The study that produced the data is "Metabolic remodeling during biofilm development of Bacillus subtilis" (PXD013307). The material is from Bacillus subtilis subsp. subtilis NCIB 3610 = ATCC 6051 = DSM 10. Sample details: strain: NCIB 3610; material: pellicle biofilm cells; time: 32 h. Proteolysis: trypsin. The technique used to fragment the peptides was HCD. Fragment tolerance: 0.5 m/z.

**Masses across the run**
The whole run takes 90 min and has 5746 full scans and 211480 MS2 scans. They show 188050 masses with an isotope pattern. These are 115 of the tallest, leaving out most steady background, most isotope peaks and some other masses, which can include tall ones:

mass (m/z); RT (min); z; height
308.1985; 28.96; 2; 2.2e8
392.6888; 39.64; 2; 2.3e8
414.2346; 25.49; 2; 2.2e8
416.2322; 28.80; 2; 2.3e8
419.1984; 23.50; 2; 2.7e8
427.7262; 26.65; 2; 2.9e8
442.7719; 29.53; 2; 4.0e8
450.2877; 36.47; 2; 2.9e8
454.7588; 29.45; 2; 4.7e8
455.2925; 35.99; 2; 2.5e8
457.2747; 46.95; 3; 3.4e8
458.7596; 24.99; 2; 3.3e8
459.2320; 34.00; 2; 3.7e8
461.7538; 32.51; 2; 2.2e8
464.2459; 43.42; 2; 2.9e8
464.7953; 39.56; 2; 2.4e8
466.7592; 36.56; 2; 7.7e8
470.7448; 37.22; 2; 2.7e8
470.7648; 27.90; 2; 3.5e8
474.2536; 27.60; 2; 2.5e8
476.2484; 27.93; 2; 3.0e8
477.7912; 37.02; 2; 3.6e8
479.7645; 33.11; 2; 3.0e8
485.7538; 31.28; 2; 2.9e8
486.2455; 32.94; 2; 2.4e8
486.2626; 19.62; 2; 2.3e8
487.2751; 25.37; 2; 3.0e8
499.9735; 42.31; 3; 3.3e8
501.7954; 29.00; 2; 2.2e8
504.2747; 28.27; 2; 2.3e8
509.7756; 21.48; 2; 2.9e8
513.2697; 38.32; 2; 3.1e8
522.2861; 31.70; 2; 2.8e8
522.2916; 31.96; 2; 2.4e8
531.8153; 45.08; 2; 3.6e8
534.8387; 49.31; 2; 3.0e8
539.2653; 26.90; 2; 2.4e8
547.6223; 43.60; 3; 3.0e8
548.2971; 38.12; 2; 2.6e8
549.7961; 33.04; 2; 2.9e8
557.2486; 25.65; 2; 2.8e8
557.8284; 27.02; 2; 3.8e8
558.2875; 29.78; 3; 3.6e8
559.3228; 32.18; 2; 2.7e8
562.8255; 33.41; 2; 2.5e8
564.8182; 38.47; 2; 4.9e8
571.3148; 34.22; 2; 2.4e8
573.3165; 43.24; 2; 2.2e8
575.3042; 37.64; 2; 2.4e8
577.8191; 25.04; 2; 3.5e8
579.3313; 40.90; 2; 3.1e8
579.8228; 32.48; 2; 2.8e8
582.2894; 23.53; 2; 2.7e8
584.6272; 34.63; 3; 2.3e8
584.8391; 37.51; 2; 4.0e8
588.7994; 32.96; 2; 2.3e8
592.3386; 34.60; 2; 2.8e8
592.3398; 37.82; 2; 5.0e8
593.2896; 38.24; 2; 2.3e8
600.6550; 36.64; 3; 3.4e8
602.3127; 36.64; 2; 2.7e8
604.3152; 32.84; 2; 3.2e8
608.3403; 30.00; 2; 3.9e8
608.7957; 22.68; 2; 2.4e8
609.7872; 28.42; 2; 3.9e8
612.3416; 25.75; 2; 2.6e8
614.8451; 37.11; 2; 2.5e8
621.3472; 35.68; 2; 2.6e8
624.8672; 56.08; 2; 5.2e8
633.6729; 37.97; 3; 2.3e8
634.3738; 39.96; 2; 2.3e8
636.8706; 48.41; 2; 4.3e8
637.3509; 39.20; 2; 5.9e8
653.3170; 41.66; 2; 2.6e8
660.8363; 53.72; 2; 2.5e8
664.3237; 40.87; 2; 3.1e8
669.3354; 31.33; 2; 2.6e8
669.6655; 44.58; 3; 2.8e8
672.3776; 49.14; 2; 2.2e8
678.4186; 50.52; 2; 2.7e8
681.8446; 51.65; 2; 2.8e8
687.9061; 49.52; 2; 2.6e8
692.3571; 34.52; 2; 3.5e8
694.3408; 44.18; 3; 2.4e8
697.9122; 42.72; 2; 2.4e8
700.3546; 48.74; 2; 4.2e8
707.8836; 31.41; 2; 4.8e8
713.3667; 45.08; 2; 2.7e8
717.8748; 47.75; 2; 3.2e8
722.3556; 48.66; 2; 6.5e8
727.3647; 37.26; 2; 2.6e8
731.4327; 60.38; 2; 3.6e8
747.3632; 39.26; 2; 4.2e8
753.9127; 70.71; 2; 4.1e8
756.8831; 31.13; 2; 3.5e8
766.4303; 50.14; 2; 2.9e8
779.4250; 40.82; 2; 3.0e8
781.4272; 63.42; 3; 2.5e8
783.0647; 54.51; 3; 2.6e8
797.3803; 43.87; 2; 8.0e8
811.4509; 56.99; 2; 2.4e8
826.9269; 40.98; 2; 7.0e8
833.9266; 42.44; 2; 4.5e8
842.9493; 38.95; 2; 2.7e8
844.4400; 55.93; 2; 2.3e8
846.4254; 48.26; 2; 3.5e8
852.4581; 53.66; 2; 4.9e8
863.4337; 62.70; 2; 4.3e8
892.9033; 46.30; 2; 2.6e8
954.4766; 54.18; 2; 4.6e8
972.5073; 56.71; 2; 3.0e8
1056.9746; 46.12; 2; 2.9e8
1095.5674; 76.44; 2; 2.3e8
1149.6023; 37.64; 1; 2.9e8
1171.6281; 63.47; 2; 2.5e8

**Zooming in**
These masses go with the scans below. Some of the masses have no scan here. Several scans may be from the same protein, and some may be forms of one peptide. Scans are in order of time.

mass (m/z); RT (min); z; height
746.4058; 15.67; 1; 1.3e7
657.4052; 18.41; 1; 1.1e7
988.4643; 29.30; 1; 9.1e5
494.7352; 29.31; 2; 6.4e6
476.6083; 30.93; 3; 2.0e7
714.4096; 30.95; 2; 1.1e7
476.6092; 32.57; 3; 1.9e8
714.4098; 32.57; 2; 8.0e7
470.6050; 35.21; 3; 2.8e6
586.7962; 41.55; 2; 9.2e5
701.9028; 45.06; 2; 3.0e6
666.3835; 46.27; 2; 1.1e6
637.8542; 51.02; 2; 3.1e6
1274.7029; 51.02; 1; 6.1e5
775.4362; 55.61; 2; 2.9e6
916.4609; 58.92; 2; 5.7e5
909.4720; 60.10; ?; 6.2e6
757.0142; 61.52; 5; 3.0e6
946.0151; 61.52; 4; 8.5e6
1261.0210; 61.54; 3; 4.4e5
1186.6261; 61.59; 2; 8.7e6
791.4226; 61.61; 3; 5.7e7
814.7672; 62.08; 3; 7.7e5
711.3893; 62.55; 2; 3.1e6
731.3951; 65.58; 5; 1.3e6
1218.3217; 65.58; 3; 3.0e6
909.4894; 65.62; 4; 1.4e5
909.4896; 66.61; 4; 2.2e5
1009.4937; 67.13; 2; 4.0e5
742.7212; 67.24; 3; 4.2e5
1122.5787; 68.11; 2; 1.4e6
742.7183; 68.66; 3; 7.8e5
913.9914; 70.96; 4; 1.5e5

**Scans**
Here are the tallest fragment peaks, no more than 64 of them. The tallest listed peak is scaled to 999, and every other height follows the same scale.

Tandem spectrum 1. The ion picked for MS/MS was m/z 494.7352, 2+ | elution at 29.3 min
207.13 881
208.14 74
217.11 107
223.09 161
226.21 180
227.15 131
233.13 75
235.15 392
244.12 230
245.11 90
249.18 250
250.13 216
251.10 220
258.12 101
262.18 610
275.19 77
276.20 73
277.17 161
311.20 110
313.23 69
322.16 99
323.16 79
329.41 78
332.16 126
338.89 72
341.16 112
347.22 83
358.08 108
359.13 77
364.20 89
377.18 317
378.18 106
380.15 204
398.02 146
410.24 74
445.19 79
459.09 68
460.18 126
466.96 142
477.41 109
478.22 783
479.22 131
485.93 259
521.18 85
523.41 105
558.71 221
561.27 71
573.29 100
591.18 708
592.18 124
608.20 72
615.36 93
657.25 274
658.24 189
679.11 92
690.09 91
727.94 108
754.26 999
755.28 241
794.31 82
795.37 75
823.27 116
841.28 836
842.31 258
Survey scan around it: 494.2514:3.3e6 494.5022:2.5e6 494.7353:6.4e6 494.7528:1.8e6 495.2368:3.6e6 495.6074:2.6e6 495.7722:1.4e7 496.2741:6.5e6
Fragment matches:
m/z 262.18: y2 +DK
m/z 377.18: y3 +D
m/z 478.22: y4 +T
m/z 591.18: y5 +L
m/z 754.26: y6 +Y
m/z 841.28: y7 +S
m/z 235.15: b2 +FS
m/z 398.02: b3 +Y
m/z 244.12: y2-H2O
m/z 460.18: y4-H2O
m/z 573.29: y5-H2O
m/z 217.11: b2-H2O
m/z 380.15: b3-H2O
m/z 207.13: a2
m/z 485.93: parent-H2O++
m/z 378.18: y3 M+1
m/z 479.22: y4 M+1
m/z 592.18: y5 M+1
m/z 755.28: y6 M+1
Best candidate: FSYLTDDK (high, 99%)

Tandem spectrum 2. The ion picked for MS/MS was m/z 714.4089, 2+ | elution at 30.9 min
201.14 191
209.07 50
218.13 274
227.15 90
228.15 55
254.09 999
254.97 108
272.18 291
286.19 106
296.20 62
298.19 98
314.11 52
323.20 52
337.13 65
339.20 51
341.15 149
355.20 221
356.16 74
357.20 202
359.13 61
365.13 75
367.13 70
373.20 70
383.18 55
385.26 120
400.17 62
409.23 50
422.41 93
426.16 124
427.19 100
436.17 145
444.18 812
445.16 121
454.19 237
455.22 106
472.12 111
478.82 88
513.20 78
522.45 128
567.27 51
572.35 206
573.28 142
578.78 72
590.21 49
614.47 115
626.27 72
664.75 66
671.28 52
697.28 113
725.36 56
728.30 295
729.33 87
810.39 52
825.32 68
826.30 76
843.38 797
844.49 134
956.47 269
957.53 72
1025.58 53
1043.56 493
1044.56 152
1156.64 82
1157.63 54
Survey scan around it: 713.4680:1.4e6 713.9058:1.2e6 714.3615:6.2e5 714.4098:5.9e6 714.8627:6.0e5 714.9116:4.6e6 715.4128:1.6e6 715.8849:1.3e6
Fragment matches:
m/z 218.13: y2 +AK
m/z 444.18: y4 +PE
m/z 572.35: y5 +K
m/z 671.28: y6 +V
m/z 728.30: y7 +G
m/z 843.38: y8 +D
m/z 422.41: y8++
m/z 956.47: y9 +I
m/z 478.82: y9++
m/z 1043.56: y10 +S
m/z 522.45: y10++
m/z 1156.64: y11 +L
m/z 578.78: y11++
m/z 614.47: y12++ +A
m/z 201.14: b2 +VT
m/z 272.18: b3 +A
m/z 385.26: b4 +L
m/z 472.12: b5 +S
m/z 426.16: y4-H2O
m/z 1025.58: y10-H2O
m/z 254.09: b3-H2O
m/z 367.13: b4-H2O
m/z 454.19: b5-H2O
m/z 567.27: b6-H2O
m/z 357.20: a4
m/z 445.16: y4 M+1
m/z 729.33: y7 M+1
m/z 844.49: y8 M+1
m/z 957.53: y9 M+1
m/z 1044.56: y10 M+1
m/z 1157.63: y11 M+1
Best candidate: VTALSIDGVKPEAK (high, 99%)

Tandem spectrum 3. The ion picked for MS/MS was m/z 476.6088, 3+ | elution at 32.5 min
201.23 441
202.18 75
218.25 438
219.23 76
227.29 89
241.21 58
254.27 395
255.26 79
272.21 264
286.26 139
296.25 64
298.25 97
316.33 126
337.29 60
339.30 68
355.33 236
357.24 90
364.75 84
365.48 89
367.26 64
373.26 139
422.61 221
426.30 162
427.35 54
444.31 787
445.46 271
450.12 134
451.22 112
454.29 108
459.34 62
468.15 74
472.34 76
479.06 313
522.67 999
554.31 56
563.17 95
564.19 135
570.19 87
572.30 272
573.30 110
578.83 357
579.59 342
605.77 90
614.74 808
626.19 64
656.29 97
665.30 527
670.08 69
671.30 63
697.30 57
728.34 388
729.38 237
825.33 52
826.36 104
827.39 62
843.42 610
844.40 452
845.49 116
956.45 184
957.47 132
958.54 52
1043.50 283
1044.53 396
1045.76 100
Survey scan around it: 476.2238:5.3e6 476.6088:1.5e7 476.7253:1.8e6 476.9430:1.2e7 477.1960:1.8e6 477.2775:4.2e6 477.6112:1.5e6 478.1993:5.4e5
Same neutral mass as scan 2, in a different charge state, but 2 min later. The peaks in common include scan 2's y8, y8++, y9, y9++, y10, y10++, y11++ and y12++.
Fragment matches:
m/z 218.25: y2 +AK
m/z 444.31: y4 +PE
m/z 572.30: y5 +K
m/z 728.34: y7 +GV
m/z 364.75: y7++
m/z 843.42: y8 +D
m/z 422.61: y8++
m/z 956.45: y9 +I
m/z 479.06: y9++
m/z 1043.50: y10 +S
m/z 522.67: y10++
m/z 578.83: y11++ +L
m/z 614.74: y12++ +A
m/z 665.30: y13++ +T
m/z 201.23: b2 +VT
m/z 272.21: b3 +A
m/z 472.34: b5 +LS
m/z 426.30: y4-H2O
m/z 554.31: y5-H2O
m/z 825.33: y8-H2O
m/z 826.36: y8-NH3
m/z 367.26: b4-H2O
m/z 454.29: b5-H2O
m/z 357.24: a4
m/z 427.35: y4-H2O M+1
m/z 445.46: y4 M+1
m/z 573.30: y5 M+1
m/z 729.38: y7 M+1
m/z 827.39: y8-NH3 M+1
m/z 957.47: y9 M+1
Best candidate: VTALSIDGVKPEAK (high, 99%)

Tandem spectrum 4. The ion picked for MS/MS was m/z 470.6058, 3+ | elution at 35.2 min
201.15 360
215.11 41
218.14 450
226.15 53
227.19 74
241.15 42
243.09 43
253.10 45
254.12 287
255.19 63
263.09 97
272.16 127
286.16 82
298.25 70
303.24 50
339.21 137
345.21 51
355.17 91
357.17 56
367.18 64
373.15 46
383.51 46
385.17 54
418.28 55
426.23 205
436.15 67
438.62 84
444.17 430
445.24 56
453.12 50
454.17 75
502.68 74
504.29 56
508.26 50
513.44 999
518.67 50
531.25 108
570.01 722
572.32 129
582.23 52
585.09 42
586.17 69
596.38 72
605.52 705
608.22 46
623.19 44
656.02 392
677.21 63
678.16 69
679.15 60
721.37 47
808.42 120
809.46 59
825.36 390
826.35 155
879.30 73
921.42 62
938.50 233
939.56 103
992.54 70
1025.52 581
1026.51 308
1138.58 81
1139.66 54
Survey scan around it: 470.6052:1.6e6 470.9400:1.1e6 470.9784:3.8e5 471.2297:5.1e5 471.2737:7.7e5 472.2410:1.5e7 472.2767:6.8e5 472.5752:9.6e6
Relative to scan 2, the neutral mass is about 18.01 Da lighter. The peaks in common include that scan's b2, b3, b4, y2, y4 and y5. Moved by the same mass, divided by the ion's charge: scan 2's y8 to 825.36, y9 to 938.50, y10 to 1025.52, y10++ to 513.44, y11 to 1138.58.
Fragment matches:
m/z 218.14: y2 +AK
m/z 444.17: y4 +PE
m/z 572.32: y5 +K
m/z 825.36: y8 +D(-h2o)GV
m/z 938.50: y9 +I
m/z 1025.52: y10 +S
m/z 513.44: y10++
m/z 1138.58: y11 +L
m/z 570.01: y11++
m/z 605.52: y12++ +A
m/z 656.02: y13++ +T
m/z 201.15: b2 +VT
m/z 272.16: b3 +A
m/z 385.17: b4 +L
m/z 426.23: y4-H2O
m/z 808.42: y8-NH3
m/z 254.12: b3-H2O
m/z 367.18: b4-H2O
m/z 454.17: b5-H2O
m/z 721.37: b8-H2O
m/z 445.24: y4 M+1
m/z 809.46: y8-NH3 M+1
m/z 826.35: y8 M+1
m/z 939.56: y9 M+1
m/z 1026.51: y10 M+1
m/z 1139.66: y11 M+1
Best candidate: VTALSID(-h2o)GVKPEAK (medium, 80%); alternatively VTALS(-h2o)IDGVKPEAK (very low, 5%)

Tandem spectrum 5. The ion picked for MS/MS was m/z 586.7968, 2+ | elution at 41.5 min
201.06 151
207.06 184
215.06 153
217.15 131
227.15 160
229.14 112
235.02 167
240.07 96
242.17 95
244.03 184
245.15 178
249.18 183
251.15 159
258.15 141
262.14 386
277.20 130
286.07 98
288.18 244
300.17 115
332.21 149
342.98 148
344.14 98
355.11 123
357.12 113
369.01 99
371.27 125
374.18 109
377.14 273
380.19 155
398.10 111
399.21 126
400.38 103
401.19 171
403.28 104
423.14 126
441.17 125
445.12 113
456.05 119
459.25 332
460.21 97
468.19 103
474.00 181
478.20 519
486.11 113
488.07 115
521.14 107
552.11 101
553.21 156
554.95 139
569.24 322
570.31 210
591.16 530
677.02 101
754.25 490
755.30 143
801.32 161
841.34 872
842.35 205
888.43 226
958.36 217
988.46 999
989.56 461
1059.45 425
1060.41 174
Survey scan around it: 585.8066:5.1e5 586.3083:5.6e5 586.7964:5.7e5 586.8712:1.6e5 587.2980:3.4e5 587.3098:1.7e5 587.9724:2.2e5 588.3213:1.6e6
Relative to scan 1, the neutral mass is about 184.12 Da heavier. Recurring here: scan 1's y2, y3, y4, y5, y6 and y7.
Fragment matches:
m/z 262.14: y2 +DK
m/z 377.14: y3 +D
m/z 478.20: y4 +T
m/z 591.16: y5 +L
m/z 754.25: y6 +Y
m/z 841.34: y7 +S
m/z 988.46: y8 +F
m/z 1059.45: y9 +A
m/z 332.21: b3 +LAF
m/z 401.19: b4-H2O
m/z 755.30: y6 M+1
m/z 842.35: y7 M+1
m/z 989.56: y8 M+1
m/z 1060.41: y9 M+1
Best candidate: LAFSYLTDDK (high, 99%)

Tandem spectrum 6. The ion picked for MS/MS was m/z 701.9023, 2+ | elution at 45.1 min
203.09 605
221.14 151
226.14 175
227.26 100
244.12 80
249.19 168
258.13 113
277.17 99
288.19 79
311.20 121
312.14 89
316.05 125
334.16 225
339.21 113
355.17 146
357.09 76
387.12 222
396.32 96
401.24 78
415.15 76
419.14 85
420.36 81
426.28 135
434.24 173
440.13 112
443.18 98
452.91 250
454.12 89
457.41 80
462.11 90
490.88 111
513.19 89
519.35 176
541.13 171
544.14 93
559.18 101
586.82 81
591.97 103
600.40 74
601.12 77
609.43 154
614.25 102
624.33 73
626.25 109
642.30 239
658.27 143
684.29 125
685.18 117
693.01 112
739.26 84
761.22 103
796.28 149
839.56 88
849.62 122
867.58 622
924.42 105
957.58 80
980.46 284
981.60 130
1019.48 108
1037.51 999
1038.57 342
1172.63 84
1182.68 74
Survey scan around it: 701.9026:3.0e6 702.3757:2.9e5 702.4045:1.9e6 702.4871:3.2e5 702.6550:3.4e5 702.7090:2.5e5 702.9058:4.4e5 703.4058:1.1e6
Fragment matches:
m/z 203.09: y2 +LA
m/z 761.22: y8
m/z 355.17: b3 +KII
m/z 426.28: b4 +A
m/z 541.13: b5 +D
m/z 642.30: b6 +T
m/z 739.26: b7 +P
m/z 796.28: b8 +G
m/z 867.58: b9 +A
m/z 980.46: b10 +I
m/z 490.88: b10++
m/z 1037.51: b11 +G
m/z 624.33: b6-H2O
m/z 1019.48: b11-H2O
m/z 1182.68: b12-H2O
m/z 513.19: a5
m/z 614.25: a6
m/z 1172.63: a12
m/z 693.01: parent-H2O++
m/z 981.60: b10 M+1
m/z 1038.57: b11 M+1
Best candidate: KIIADTPGAIGYLA (high, 99%)

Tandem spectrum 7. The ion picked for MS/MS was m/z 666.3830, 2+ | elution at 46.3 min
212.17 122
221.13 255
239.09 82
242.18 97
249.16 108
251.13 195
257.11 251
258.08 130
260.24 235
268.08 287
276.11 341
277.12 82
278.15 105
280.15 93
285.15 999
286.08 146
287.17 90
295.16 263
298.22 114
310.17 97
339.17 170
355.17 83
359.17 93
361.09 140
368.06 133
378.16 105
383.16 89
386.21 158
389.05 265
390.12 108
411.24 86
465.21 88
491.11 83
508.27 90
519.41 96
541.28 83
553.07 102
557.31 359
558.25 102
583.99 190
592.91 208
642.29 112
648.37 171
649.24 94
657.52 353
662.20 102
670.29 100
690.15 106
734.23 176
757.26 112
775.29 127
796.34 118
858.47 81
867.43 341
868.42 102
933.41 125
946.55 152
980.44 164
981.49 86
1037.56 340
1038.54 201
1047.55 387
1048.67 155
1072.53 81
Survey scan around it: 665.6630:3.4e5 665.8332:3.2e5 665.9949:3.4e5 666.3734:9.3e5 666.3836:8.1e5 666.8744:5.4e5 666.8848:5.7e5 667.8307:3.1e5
Relative to scan 6, this peptide measures about 71.04 Da lighter. Recurring here: that scan's b3, b5, b6, b8, b9, b10 and b11.
Fragment matches:
m/z 295.16: y2 +YL
m/z 465.21: y4 +IG
m/z 242.18: b2 +KI
m/z 355.17: b3 +I
m/z 541.28: b5 +AD
m/z 642.29: b6 +T
m/z 796.34: b8 +PG
m/z 867.43: b9 +A
m/z 980.44: b10 +I
m/z 1037.56: b11 +G
m/z 1072.53: y11-H2O
m/z 657.52: parent-H2O++
m/z 868.42: b9 M+1
m/z 981.49: b10 M+1
m/z 1038.54: b11 M+1
Best candidate: KIIADTPGAIGYL (high, 99%)

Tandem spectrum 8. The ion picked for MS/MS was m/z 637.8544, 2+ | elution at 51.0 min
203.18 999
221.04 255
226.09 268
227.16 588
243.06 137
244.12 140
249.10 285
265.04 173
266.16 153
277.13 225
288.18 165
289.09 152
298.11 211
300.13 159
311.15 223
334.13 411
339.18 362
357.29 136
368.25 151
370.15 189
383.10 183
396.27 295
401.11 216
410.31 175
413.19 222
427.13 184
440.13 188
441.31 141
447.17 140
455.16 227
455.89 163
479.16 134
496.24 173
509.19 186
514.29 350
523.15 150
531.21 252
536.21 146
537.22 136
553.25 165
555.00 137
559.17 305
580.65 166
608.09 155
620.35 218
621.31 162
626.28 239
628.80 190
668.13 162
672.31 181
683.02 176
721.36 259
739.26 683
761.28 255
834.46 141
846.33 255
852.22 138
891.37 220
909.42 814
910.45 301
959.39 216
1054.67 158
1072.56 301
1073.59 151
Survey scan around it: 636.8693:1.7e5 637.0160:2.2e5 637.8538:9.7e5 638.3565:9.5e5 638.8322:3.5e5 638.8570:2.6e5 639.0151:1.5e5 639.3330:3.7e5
Relative to scan 6, this peptide measures about 128.10 Da lighter. Recurring here: that scan's y2 and y8. Moved by the same mass: that scan's b3 to 227.16 (b2 here), b4 to 298.11 (b3 here), b5 to 413.19 (b4 here), b6 to 514.29 (b5 here), b9 to 739.26 (b8 here).
Fragment matches:
m/z 203.18: y2 +LA
m/z 536.21: y5 +IGY
m/z 761.28: y8 +PGA
m/z 227.16: b2 +II
m/z 298.11: b3 +A
m/z 413.19: b4 +D
m/z 514.29: b5 +T
m/z 739.26: b8 +PGA
m/z 909.42: b10 +IG
m/z 1072.56: b11 +Y
m/z 496.24: b5-H2O
m/z 721.36: b8-H2O
m/z 834.46: b9-H2O
m/z 891.37: b10-H2O
m/z 628.80: parent-H2O++
m/z 910.45: b10 M+1
m/z 1073.59: b11 M+1
Best candidate: IIADTPGAIGYLA (high, 99%)

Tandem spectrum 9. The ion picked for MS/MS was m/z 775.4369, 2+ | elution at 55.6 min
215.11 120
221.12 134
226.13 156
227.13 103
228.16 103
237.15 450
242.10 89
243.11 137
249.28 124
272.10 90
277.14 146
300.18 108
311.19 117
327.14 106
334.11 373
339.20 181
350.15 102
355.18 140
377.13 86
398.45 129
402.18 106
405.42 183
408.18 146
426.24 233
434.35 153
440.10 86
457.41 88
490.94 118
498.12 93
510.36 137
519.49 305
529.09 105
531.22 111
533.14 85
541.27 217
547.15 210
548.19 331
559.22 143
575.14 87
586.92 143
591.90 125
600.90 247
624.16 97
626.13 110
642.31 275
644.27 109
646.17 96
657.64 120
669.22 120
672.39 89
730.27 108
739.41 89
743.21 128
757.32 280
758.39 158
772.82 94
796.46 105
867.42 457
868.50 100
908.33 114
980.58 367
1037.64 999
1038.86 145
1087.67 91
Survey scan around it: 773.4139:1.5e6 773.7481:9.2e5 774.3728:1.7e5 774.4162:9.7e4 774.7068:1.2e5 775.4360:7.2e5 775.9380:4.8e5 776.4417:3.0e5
Compared with scan 6, the neutral mass is about 147.07 Da heavier. Recurring here: scan 6's b4, b5, b6, b7, b8, b9, b10 and b11. Moved by the same mass: that scan's y2 to 350.15 (y3 here), y8 to 908.33 (y9 here).
Fragment matches:
m/z 237.15: y2 +AF
m/z 350.15: y3 +L
m/z 908.33: y9
m/z 242.10: b2 +KI
m/z 355.18: b3 +I
m/z 426.24: b4 +A
m/z 541.27: b5 +D
m/z 642.31: b6 +T
m/z 739.41: b7 +P
m/z 796.46: b8 +G
m/z 867.42: b9 +A
m/z 980.58: b10 +I
m/z 1037.64: b11 +G
m/z 519.49: b11++
m/z 408.18: b4-H2O
m/z 327.14: a3
m/z 868.50: b9 M+1
Best candidate: KIIADTPGAIGYLAF (high, 99%)

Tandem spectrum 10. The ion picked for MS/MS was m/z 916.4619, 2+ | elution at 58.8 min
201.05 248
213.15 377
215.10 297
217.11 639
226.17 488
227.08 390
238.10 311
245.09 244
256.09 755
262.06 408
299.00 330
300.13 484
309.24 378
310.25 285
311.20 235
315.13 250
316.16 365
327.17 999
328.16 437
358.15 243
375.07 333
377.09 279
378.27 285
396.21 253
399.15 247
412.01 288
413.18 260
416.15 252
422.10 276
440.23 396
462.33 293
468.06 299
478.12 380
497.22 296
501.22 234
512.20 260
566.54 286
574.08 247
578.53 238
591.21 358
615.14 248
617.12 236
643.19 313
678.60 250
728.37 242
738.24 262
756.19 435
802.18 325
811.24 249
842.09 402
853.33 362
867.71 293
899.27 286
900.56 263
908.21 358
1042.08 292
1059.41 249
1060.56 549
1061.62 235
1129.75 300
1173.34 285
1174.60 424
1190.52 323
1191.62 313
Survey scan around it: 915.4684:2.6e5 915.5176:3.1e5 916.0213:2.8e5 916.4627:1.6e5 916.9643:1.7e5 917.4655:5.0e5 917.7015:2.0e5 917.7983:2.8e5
Relative to scan 5, the neutral mass is about 659.33 Da heavier. The peaks in common include scan 5's y2, y3, y4, y5 and y9.
Fragment matches:
m/z 262.06: y2 +DK
m/z 377.09: y3 +D
m/z 478.12: y4 +T
m/z 591.21: y5 +L
m/z 1059.41: y9
m/z 256.09: b3 +TPG
m/z 327.17: b4 +A
m/z 440.23: b5 +I
m/z 497.22: b6 +G
m/z 245.09: y2-NH3
m/z 238.10: b3-H2O
m/z 422.10: b5-H2O
Best candidate: TPGAIGYLAFSYLTDDK (high, 99%)

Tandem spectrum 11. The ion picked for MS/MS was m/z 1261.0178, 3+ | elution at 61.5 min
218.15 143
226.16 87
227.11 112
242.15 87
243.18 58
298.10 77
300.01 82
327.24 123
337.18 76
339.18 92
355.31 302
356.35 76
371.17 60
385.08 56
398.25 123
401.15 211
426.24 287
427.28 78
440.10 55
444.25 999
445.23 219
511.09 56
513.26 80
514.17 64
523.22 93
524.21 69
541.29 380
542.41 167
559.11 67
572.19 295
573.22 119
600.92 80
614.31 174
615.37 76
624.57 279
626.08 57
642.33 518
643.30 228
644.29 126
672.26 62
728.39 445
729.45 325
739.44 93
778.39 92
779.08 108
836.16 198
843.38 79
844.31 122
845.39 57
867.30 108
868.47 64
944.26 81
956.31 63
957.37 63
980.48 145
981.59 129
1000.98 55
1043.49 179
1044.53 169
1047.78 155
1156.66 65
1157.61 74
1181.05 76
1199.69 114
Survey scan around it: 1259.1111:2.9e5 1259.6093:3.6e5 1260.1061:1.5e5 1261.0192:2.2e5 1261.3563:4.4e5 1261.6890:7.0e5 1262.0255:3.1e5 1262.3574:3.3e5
Against scan 9, this peptide measures about 2231.17 Da heavier. Recurring here: scan 9's b2, b3, b4, b5, b6, b7 and b9.
Fragment matches:
m/z 218.15: y2 +AK
m/z 444.25: y4 +PE
m/z 572.19: y5 +K
m/z 728.39: y7 +GV
m/z 843.38: y8 +D
m/z 1043.49: y10 +SI
m/z 1156.66: y11 +L
m/z 836.16: y16++
m/z 944.26: y18++ +TD
m/z 1000.98: y19++ +L
m/z 242.15: b2 +KI
m/z 355.31: b3 +I
m/z 426.24: b4 +A
m/z 541.29: b5 +D
m/z 642.33: b6 +T
m/z 739.44: b7 +P
m/z 867.30: b9 +GA
m/z 600.92: b12++ +IGY
m/z 337.18: b3-H2O
m/z 523.22: b5-H2O
m/z 327.24: a3
m/z 398.25: a4
m/z 513.26: a5
m/z 614.31: a6 or y12++
m/z 778.39: b8-H2O or y15++
m/z 980.48: b10 or b28+++
m/z 356.35: b3 M+1
m/z 427.28: b4 M+1
m/z 445.23: y4 M+1
m/z 542.41: b5 M+1
m/z 573.22: y5 M+1
m/z 643.30: b6 M+1
m/z 868.47: b9 M+1
Best candidate: KIIADTPGAIGYLAFSYLTDDKVTALSIDGVKPEAK (high, 99%)

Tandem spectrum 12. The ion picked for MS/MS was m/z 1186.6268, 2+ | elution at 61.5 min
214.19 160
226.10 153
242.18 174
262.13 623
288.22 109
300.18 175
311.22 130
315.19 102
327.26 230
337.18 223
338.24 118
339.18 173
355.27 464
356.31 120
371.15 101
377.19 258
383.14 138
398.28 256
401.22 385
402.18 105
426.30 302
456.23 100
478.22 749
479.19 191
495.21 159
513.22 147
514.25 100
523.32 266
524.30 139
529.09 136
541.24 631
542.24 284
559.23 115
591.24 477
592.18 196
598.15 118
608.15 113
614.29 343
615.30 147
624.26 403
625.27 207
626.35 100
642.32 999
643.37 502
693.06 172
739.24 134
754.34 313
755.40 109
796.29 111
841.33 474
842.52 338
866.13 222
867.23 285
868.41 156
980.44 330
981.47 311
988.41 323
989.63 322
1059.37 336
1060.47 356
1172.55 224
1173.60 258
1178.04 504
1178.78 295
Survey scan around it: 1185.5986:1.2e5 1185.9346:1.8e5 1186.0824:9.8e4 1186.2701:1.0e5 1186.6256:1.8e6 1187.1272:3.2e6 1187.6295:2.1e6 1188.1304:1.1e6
Compared with scan 10, the neutral mass is about 540.33 Da heavier. Shared peaks include scan 10's y2, y3, y4, y5 and y9. Moved by the same mass: scan 10's b3 to 796.29 (b8 here), b5 to 980.44 (b10 here).
Fragment matches:
m/z 262.13: y2 +DK
m/z 377.19: y3 +D
m/z 478.22: y4 +T
m/z 591.24: y5 +L
m/z 754.34: y6 +Y
m/z 841.33: y7 +S
m/z 988.41: y8 +F
m/z 1059.37: y9 +A
m/z 1172.55: y10 +L
m/z 866.13: y16++
m/z 242.18: b2 +KI
m/z 355.27: b3 +I
m/z 426.30: b4 +A
m/z 541.24: b5 +D
m/z 642.32: b6 +T
m/z 739.24: b7 +P
m/z 796.29: b8 +G
m/z 980.44: b10 +AI
m/z 337.18: b3-H2O
m/z 523.32: b5-H2O
m/z 624.26: b6-H2O
m/z 214.19: a2
m/z 327.26: a3
m/z 398.28: a4
m/z 513.22: a5
m/z 614.29: a6
m/z 1178.04: parent-H2O++
m/z 356.31: b3 M+1
m/z 479.19: y4 M+1
m/z 542.24: b5 M+1
m/z 592.18: y5 M+1
m/z 643.37: b6 M+1
m/z 755.40: y6 M+1
Best candidate: KIIADTPGAIGYLAFSYLTDDK (high, 99%)

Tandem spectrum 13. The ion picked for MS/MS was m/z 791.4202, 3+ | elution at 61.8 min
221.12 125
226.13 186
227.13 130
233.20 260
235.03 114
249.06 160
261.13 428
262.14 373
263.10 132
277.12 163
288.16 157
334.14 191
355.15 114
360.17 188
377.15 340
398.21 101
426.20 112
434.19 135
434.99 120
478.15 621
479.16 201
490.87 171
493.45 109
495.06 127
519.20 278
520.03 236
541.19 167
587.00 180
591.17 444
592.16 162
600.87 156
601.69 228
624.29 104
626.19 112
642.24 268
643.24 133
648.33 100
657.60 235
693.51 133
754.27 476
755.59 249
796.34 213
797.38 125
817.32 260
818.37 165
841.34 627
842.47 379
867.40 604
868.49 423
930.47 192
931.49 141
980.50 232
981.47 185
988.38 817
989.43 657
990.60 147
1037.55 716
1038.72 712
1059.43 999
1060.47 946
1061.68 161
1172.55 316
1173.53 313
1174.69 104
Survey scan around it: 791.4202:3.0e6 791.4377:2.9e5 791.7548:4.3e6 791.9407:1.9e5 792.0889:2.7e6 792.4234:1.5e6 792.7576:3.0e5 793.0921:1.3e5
The same neutral mass as scan 12, at another charge and at about the same time. Shared peaks include that scan's y3, y4, y5, y6, y7, y8, y9 and y10.
Fragment matches:
m/z 377.15: y3 +DDK
m/z 478.15: y4 +T
m/z 591.17: y5 +L
m/z 754.27: y6 +Y
m/z 841.34: y7 +S
m/z 988.38: y8 +F
m/z 1059.43: y9 +A
m/z 1172.55: y10 +L
m/z 817.32: y15++
m/z 355.15: b3 +KII
m/z 426.20: b4 +A
m/z 541.19: b5 +D
m/z 642.24: b6 +T
m/z 796.34: b8 +PG
m/z 867.40: b9 +A
m/z 434.19: b9++
m/z 980.50: b10 +I
m/z 490.87: b10++
m/z 1037.55: b11 +G
m/z 519.20: b11++
m/z 600.87: b12++ +Y
m/z 657.60: b13++ +L
m/z 624.29: b6-H2O
m/z 648.33: b13-H2O++
m/z 398.21: a4
m/z 479.16: y4 M+1
m/z 592.16: y5 M+1
m/z 643.24: b6 M+1
m/z 797.38: b8 M+1
m/z 842.47: y7 M+1
m/z 868.49: b9 M+1
m/z 981.47: b10 M+1
m/z 989.43: y8 M+1
Best candidate: KIIADTPGAIGYLAFSYLTDDK (high, 99%)

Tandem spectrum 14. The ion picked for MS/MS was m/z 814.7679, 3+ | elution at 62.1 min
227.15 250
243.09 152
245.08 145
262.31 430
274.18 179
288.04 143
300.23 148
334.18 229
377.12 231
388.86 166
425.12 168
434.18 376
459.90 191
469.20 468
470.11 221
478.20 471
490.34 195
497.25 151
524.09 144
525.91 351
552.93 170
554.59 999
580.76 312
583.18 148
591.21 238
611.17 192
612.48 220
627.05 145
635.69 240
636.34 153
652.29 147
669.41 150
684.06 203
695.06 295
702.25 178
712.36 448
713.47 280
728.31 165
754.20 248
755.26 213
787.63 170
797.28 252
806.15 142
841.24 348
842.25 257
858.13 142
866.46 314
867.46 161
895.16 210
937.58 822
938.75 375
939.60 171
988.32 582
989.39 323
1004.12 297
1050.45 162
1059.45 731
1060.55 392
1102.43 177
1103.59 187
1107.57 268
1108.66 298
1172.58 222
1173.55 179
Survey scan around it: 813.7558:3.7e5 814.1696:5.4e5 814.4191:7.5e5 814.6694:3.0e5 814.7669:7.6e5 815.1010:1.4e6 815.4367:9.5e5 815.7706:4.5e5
Relative to scan 12, the neutral mass is about 70.04 Da heavier. Shared peaks include that scan's y3, y4, y5, y6, y7, y8, y9 and y10. Moved by the same mass: scan 12's b3 to 425.12, b5 to 611.17, b6 to 712.36, b8 to 866.46, b10 to 1050.45.
Fragment matches:
m/z 262.31: y2 +DK
m/z 377.12: y3 +D
m/z 478.20: y4 +T
m/z 591.21: y5 +L
m/z 754.20: y6 +Y
m/z 841.24: y7 +S
m/z 988.32: y8 +F
m/z 1059.45: y9 +A
m/z 1172.58: y10 +L
m/z 425.12: b3 +K(but)II
m/z 611.17: b5 +AD
m/z 712.36: b6 +T
m/z 866.46: b8 +PG
m/z 434.18: b8++
m/z 937.58: b9 +A
m/z 469.20: b9++
m/z 1050.45: b10 +I
m/z 525.91: b10++
m/z 1107.57: b11 +G
m/z 554.59: b11++
m/z 635.69: b12++ +Y
m/z 728.31: b14++ +LA
m/z 245.08: y2-NH3
m/z 627.05: b12-H2O++
m/z 867.46: b8 M+1
m/z 938.75: b9 M+1
m/z 989.39: y8 M+1
m/z 1060.55: y9 M+1
m/z 1173.55: y10 M+1
Best candidate: K(but)IIADTPGAIGYLAFSYLTDDK (medium, 70%)

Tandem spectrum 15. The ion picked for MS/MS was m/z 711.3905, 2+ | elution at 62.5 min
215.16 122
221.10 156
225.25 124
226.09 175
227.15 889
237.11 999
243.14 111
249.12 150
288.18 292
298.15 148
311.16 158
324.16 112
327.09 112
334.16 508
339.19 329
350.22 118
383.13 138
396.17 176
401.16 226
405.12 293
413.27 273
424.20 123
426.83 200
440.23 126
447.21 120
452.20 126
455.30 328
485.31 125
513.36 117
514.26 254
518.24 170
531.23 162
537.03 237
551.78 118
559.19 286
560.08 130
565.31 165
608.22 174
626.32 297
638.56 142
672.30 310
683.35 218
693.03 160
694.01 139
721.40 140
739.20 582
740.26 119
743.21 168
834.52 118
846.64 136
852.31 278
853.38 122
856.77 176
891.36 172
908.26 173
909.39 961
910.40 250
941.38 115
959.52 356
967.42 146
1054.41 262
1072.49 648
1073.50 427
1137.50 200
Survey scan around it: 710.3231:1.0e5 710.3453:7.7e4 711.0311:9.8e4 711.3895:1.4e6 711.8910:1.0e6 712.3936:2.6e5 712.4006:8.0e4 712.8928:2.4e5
Against scan 9, the neutral mass is about 128.09 Da lighter. Shared peaks include scan 9's y2 and y3. Shifted by that mass: that scan's b3 to 227.15 (b2 here), b4 to 298.15 (b3 here), b5 to 413.27 (b4 here), b6 to 514.26 (b5 here), b11 to 909.39 (b10 here).
Fragment matches:
m/z 237.11: y2 +AF
m/z 350.22: y3 +L
m/z 513.36: y4 +Y
m/z 683.35: y6 +IG
m/z 227.15: b2 +II
m/z 298.15: b3 +A
m/z 413.27: b4 +D
m/z 514.26: b5 +T
m/z 909.39: b10
m/z 1072.49: b11 +Y
m/z 721.40: b8-H2O
m/z 834.52: b9-H2O
m/z 910.40: b10 M+1
m/z 1073.50: b11 M+1
Best candidate: IIADTPGAIGYLAF (high, 99%)

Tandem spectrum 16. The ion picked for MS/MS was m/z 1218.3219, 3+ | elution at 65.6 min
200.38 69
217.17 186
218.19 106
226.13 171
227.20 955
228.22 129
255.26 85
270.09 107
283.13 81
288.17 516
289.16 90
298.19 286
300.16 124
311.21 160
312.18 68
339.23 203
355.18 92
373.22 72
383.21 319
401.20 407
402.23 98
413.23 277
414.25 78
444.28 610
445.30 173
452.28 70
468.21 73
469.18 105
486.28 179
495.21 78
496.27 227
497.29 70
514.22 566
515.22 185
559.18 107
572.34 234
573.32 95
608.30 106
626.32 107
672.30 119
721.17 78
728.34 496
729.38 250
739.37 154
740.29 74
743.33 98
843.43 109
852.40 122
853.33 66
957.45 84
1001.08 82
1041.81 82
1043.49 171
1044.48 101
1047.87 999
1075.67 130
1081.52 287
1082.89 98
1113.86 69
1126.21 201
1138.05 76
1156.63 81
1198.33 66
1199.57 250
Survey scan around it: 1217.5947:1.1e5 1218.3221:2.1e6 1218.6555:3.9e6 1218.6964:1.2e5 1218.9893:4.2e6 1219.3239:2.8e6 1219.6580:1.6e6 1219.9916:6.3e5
Relative to scan 11, the neutral mass is about 128.09 Da lighter. Recurring here: that scan's y4, y5, y7, y8, y10 and y11. Shifted by that mass: that scan's b3 to 227.20 (b2 here), b4 to 298.19 (b3 here), b5 to 413.23 (b4 here), b6 to 514.22 (b5 here), b9 to 739.37 (b8 here).
Fragment matches:
m/z 444.28: y4
m/z 572.34: y5 +K
m/z 728.34: y7 +GV
m/z 843.43: y8 +D
m/z 1043.49: y10 +SI
m/z 1156.63: y11 +L
m/z 1199.57: y22++
m/z 227.20: b2 +II
m/z 298.19: b3 +A
m/z 413.23: b4 +D
m/z 514.22: b5 +T
m/z 739.37: b8 +PGA
m/z 852.40: b9 +I
m/z 496.27: b5-H2O
m/z 486.28: a5
m/z 414.25: b4 M+1
m/z 445.30: y4 M+1
m/z 497.29: b5-H2O M+1
m/z 515.22: b5 M+1
m/z 573.32: y5 M+1
m/z 729.38: y7 M+1
m/z 740.29: b8 M+1
m/z 853.33: b9 M+1
m/z 1044.48: y10 M+1
Best candidate: IIADTPGAIGYLAFSYLTDDKVTALSIDGVKPEAK (fairly high, 90%)

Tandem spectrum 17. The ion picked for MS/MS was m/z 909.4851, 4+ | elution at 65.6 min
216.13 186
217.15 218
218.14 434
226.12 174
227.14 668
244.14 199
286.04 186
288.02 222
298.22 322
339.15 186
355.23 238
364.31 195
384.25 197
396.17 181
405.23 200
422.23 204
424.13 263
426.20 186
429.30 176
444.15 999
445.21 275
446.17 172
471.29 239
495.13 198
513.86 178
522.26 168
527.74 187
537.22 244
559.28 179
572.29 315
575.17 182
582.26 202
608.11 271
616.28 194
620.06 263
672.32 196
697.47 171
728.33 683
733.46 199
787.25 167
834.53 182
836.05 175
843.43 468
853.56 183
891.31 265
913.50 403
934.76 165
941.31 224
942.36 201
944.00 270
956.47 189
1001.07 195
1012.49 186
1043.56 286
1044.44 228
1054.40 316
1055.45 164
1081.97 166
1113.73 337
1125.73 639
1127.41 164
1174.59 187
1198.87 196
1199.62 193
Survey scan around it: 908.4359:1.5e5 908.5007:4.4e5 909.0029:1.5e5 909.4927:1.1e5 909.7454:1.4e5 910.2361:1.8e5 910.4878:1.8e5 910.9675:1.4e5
Relative to scan 16, this peptide measures about 18.03 Da lighter. Recurring here: scan 16's b2, b3, y4, y5, y7, y8, y10 and y22++. Shifted by that mass: that scan's b9 to 834.53.
Fragment matches:
m/z 218.14: y2 +AK
m/z 444.15: y4 +PE
m/z 572.29: y5 +K
m/z 728.33: y7 +GV
m/z 843.43: y8 +D
m/z 422.23: y8++
m/z 956.47: y9 +I
m/z 1043.56: y10 +S
m/z 522.26: y10++
m/z 836.05: y16++
m/z 944.00: y18++ +TD
m/z 1081.97: y20++ +YL
m/z 1125.73: y21++ +S
m/z 1199.62: y22++ +F
m/z 227.14: b2 +II
m/z 298.22: b3 +A
m/z 834.53: b9
m/z 1054.40: b11 +GY
m/z 426.20: y4-H2O
m/z 445.21: y4 M+1
m/z 1044.44: y10 M+1
m/z 1055.45: b11 M+1
Best candidate: IIADT(-h2o)PGAIGYLAFSYLTDDKVTALSIDGVKPEAK (low, 55%); alternatively IIAD(-h2o)TPGAIGYLAFSYLTDDKVTALSIDGVKPEAK (very low, 25%)

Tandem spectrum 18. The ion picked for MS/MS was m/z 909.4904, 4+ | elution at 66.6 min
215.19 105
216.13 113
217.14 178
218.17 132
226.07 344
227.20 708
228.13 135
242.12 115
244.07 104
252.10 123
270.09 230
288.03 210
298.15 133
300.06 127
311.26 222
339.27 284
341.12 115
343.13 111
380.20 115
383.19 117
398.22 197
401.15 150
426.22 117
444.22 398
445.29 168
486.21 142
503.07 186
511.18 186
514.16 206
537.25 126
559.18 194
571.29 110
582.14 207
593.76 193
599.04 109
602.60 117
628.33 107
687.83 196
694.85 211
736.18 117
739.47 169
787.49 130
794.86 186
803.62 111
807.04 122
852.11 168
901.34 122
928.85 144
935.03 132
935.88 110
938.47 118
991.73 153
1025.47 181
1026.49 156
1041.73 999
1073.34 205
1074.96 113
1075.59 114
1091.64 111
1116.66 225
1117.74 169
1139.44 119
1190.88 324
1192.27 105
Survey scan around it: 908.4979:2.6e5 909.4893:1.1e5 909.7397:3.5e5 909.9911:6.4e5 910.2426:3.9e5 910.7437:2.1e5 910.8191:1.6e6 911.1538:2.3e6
Fragment matches:
m/z 444.22: y4
m/z 938.47: y9
m/z 1025.47: y10 +S
m/z 991.73: y19++
m/z 1073.34: y20++ +Y
m/z 1116.66: y21++ +S
m/z 227.20: b2 +II
m/z 298.15: b3 +A
m/z 514.16: b5 +DT
m/z 739.47: b8 +PGA
m/z 426.22: y4-H2O
Best candidate: IIADTPGAIGYLAFSYLTDDKVTALSID(-h2o)GVKPEAK (very low, 25%); alternatively IIADTPGAIGYLAFSYLTDDKVTALS(-h2o)IDGVKPEAK (very low, 5%)

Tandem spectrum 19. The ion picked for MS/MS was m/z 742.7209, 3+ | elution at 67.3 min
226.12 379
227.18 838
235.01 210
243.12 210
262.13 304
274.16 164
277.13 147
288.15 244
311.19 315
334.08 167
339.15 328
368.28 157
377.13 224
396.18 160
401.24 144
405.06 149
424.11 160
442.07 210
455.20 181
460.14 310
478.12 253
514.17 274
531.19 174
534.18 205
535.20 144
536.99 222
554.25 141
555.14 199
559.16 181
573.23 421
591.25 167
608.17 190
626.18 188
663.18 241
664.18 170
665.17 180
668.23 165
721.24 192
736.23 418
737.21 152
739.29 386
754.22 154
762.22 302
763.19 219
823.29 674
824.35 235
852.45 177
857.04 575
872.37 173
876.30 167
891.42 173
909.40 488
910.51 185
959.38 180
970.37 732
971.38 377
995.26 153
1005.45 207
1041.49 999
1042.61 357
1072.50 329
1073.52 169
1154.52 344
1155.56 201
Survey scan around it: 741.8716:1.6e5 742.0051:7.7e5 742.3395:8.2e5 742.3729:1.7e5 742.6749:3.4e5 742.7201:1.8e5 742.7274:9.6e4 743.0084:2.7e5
Fragment matches:
m/z 262.13: y2 +DK
m/z 377.13: y3 +D
m/z 478.12: y4 +T
m/z 591.25: y5 +L
m/z 754.22: y6 +Y
m/z 823.29: y7 +S(-h2o)
m/z 970.37: y8 +F
m/z 1041.49: y9 +A
m/z 1154.52: y10 +L
m/z 857.04: y16++
m/z 227.18: b2 +II
m/z 514.17: b5 +ADT
m/z 668.23: b7 +PG
m/z 739.29: b8 +A
m/z 852.45: b9 +I
m/z 909.40: b10 +G
m/z 455.20: b10++
m/z 1072.50: b11 +Y
m/z 536.99: b11++
m/z 460.14: y4-H2O
m/z 573.23: y5-H2O
m/z 721.24: b8-H2O
m/z 891.42: b10-H2O
m/z 824.35: y7 M+1
m/z 910.51: b10 M+1
m/z 971.38: y8 M+1
m/z 1042.61: y9 M+1
m/z 1073.52: b11 M+1
m/z 1155.56: y10 M+1
Best candidate: IIADTPGAIGYLAFS(-h2o)YLTDDK (low, 40%); alternatively IIADTPGAIGYLAFSYLT(-h2o)DDK (very low, 35%); alternatively IIADTPGAIGYLAFSYLTD(-h2o)DK (very low, 10%); alternatively IIADTPGAIGYLAFSYLTDD(-h2o)K (very low, 5%)

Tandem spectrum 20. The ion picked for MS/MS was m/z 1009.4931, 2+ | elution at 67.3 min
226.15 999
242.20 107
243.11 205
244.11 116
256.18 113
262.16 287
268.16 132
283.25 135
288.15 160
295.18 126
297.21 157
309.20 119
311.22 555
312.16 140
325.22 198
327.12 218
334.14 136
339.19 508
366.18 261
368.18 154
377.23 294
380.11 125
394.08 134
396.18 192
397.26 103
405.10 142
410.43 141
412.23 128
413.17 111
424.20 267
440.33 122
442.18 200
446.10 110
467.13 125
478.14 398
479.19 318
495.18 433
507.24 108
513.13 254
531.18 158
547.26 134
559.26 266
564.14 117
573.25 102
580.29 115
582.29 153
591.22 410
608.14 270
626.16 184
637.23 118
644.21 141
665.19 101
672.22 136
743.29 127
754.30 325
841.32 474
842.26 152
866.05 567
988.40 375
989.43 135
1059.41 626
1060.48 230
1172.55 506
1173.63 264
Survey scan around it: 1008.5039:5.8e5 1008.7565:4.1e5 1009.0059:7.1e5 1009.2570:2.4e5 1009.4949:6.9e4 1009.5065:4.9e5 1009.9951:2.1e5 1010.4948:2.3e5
Relative to scan 10, the neutral mass is about 186.06 Da heavier. Shared peaks include that scan's y2, y3, y4, y5 and y9. Moved by the same mass: that scan's b3 to 442.18 (b5 here), b4 to 513.13 (b6 here), b5 to 626.16 (b7 here).
Fragment matches:
m/z 262.16: y2 +DK
m/z 377.23: y3 +D
m/z 478.14: y4 +T
m/z 591.22: y5 +L
m/z 754.30: y6 +Y
m/z 841.32: y7 +S
m/z 988.40: y8 +F
m/z 1059.41: y9 +A
m/z 1172.55: y10 +L
m/z 866.05: y16++
m/z 288.15: b3 +ADT
m/z 442.18: b5 +PG
m/z 513.13: b6 +A
m/z 626.16: b7 +I
m/z 573.25: y5-H2O
m/z 424.20: b5-H2O
m/z 495.18: b6-H2O
m/z 665.19: b8-H2O
m/z 842.26: y7 M+1
m/z 989.43: y8 M+1
m/z 1060.48: y9 M+1
m/z 1173.63: y10 M+1
Best candidate: ADTPGAIGYLAFSYLTDDK (high, 99%)

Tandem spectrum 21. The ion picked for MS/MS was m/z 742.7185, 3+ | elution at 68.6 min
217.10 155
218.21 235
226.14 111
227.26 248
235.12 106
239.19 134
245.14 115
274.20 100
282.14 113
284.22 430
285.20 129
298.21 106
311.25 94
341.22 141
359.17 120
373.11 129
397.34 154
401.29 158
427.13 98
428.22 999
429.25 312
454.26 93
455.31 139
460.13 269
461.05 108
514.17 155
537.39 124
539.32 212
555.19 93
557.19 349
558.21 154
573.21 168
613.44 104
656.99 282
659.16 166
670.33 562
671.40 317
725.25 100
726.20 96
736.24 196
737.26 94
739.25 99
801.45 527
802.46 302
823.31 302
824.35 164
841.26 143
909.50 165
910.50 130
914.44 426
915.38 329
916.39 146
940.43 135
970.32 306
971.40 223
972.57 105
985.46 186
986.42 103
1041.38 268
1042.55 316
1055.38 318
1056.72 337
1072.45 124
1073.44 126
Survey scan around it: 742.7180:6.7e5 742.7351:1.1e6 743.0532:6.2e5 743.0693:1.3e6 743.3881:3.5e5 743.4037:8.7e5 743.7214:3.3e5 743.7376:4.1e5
Fragment matches: nothing assigned
Best candidate: unassigned

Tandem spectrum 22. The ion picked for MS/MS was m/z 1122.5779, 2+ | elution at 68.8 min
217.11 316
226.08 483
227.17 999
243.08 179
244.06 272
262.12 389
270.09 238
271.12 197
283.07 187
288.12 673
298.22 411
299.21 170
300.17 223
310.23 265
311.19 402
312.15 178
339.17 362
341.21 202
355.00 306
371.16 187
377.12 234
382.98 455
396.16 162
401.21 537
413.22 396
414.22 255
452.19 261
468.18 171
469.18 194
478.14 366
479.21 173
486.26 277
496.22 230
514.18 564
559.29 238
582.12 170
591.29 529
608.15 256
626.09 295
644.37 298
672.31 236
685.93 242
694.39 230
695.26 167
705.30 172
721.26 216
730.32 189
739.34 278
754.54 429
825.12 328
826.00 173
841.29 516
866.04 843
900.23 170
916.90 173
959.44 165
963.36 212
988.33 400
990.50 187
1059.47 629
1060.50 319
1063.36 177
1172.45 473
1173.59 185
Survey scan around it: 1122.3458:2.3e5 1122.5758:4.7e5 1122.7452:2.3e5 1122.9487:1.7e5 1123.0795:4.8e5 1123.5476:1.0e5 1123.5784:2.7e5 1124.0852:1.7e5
Relative to scan 13, this peptide measures about 128.10 Da lighter. Shared peaks include scan 13's y3, y4, y5, y6, y7, y8, y9 and y10. Moved by the same mass: scan 13's b3 to 227.17 (b2 here), b4 to 298.22 (b3 here), b5 to 413.22 (b4 here), b6 to 514.18 (b5 here), b9 to 739.34 (b8 here).
Fragment matches:
m/z 262.12: y2 +DK
m/z 377.12: y3 +D
m/z 478.14: y4 +T
m/z 591.29: y5 +L
m/z 754.54: y6 +Y
m/z 841.29: y7 +S
m/z 988.33: y8 +F
m/z 1059.47: y9 +A
m/z 1172.45: y10 +L
m/z 866.04: y16++
m/z 227.17: b2 +II
m/z 298.22: b3 +A
m/z 413.22: b4 +D
m/z 514.18: b5 +T
m/z 739.34: b8 +PGA
m/z 244.06: y2-H2O
m/z 496.22: b5-H2O
m/z 486.26: a5
m/z 1060.50: y9 M+1
m/z 1173.59: y10 M+1
Best candidate: IIADTPGAIGYLAFSYLTDDK (high, 99%)

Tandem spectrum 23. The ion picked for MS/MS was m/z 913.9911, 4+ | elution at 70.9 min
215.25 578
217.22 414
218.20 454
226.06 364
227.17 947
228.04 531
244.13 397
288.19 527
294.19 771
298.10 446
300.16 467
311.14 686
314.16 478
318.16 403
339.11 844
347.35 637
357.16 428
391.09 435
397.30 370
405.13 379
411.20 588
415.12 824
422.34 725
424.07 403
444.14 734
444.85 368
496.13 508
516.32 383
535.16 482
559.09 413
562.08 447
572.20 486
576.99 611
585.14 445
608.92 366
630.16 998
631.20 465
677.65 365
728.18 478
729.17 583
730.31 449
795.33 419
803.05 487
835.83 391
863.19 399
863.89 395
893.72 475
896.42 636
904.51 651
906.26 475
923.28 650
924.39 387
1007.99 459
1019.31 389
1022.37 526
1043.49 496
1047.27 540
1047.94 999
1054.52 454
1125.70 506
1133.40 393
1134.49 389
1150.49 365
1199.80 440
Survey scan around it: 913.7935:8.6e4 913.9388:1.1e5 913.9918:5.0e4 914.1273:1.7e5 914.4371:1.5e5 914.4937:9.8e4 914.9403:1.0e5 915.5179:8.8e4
Same neutral mass as scan 16, at another charge, but 5 min later. Recurring here: that scan's b2, b3, y4, y5 and y10.
Fragment matches:
m/z 218.20: y2 +AK
m/z 347.35: y3 +E
m/z 444.14: y4 +P
m/z 572.20: y5 +K
m/z 1043.49: y10
m/z 893.72: y17++
m/z 1125.70: y21++
m/z 227.17: b2 +II
m/z 298.10: b3 +A
Best candidate: IIADTPGAIGYLAFSYLTDDKVTALSIDGVKPEAK (fairly high, 90%)

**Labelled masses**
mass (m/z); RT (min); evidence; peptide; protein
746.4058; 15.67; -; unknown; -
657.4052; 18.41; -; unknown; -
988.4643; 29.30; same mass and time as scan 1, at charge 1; FSYLTDDK; pstS
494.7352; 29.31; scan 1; FSYLTDDK; pstS
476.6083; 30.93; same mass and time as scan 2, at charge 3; VTALSIDGVKPEAK; pstS
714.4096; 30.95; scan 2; VTALSIDGVKPEAK; pstS
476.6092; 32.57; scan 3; VTALSIDGVKPEAK; pstS
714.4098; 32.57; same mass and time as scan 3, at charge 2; VTALSIDGVKPEAK; pstS
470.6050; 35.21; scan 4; VTALSID(-h2o)GVKPEAK (site uncertain); pstS
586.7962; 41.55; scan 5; LAFSYLTDDK; pstS
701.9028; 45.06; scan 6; KIIADTPGAIGYLA; pstS
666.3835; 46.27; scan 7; KIIADTPGAIGYL; pstS
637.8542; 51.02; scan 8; IIADTPGAIGYLA; pstS
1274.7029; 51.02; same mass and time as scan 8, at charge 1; IIADTPGAIGYLA; pstS
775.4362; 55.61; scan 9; KIIADTPGAIGYLAF; pstS
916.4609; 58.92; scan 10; TPGAIGYLAFSYLTDDK; pstS
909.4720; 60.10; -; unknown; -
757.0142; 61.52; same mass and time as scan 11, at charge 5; KIIADTPGAIGYLAFSYLTDDKVTALSIDGVKPEAK; pstS
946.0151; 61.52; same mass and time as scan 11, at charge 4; KIIADTPGAIGYLAFSYLTDDKVTALSIDGVKPEAK; pstS
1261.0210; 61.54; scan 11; KIIADTPGAIGYLAFSYLTDDKVTALSIDGVKPEAK; pstS
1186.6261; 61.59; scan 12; KIIADTPGAIGYLAFSYLTDDK; pstS
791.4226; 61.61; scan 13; KIIADTPGAIGYLAFSYLTDDK; pstS
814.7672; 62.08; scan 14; K(but)IIADTPGAIGYLAFSYLTDDK (uncertain); pstS, if the peptide is right
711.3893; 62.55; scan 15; IIADTPGAIGYLAF; pstS
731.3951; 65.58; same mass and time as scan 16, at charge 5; IIADTPGAIGYLAFSYLTDDKVTALSIDGVKPEAK; pstS
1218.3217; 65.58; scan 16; IIADTPGAIGYLAFSYLTDDKVTALSIDGVKPEAK; pstS
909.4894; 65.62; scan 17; IIADT(-h2o)PGAIGYLAFSYLTDDKVTALSIDGVKPEAK (uncertain); pstS, if the peptide is right
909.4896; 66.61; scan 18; IIADTPGAIGYLAFSYLTDDKVTALSID(-h2o)GVKPEAK (only a guess); pstS, if the peptide is right
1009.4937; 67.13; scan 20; ADTPGAIGYLAFSYLTDDK; pstS
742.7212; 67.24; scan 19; IIADTPGAIGYLAFS(-h2o)YLTDDK (site uncertain); pstS
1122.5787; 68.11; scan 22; IIADTPGAIGYLAFSYLTDDK; pstS
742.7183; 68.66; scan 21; unknown; -
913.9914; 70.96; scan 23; IIADTPGAIGYLAFSYLTDDKVTALSIDGVKPEAK; pstS

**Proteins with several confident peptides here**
- Scans 1, 2, 3, 4, 5, 6, 7, 8, 9, 10, 11, 12, 13, 15, 16, 19, 20, 22 and 23: 14 peptides of Phosphate-binding protein PstS (pstS, P46338). These scans cover residues 201-236 of its 300 residues. Scans 14, 17 and 18 may belong here too.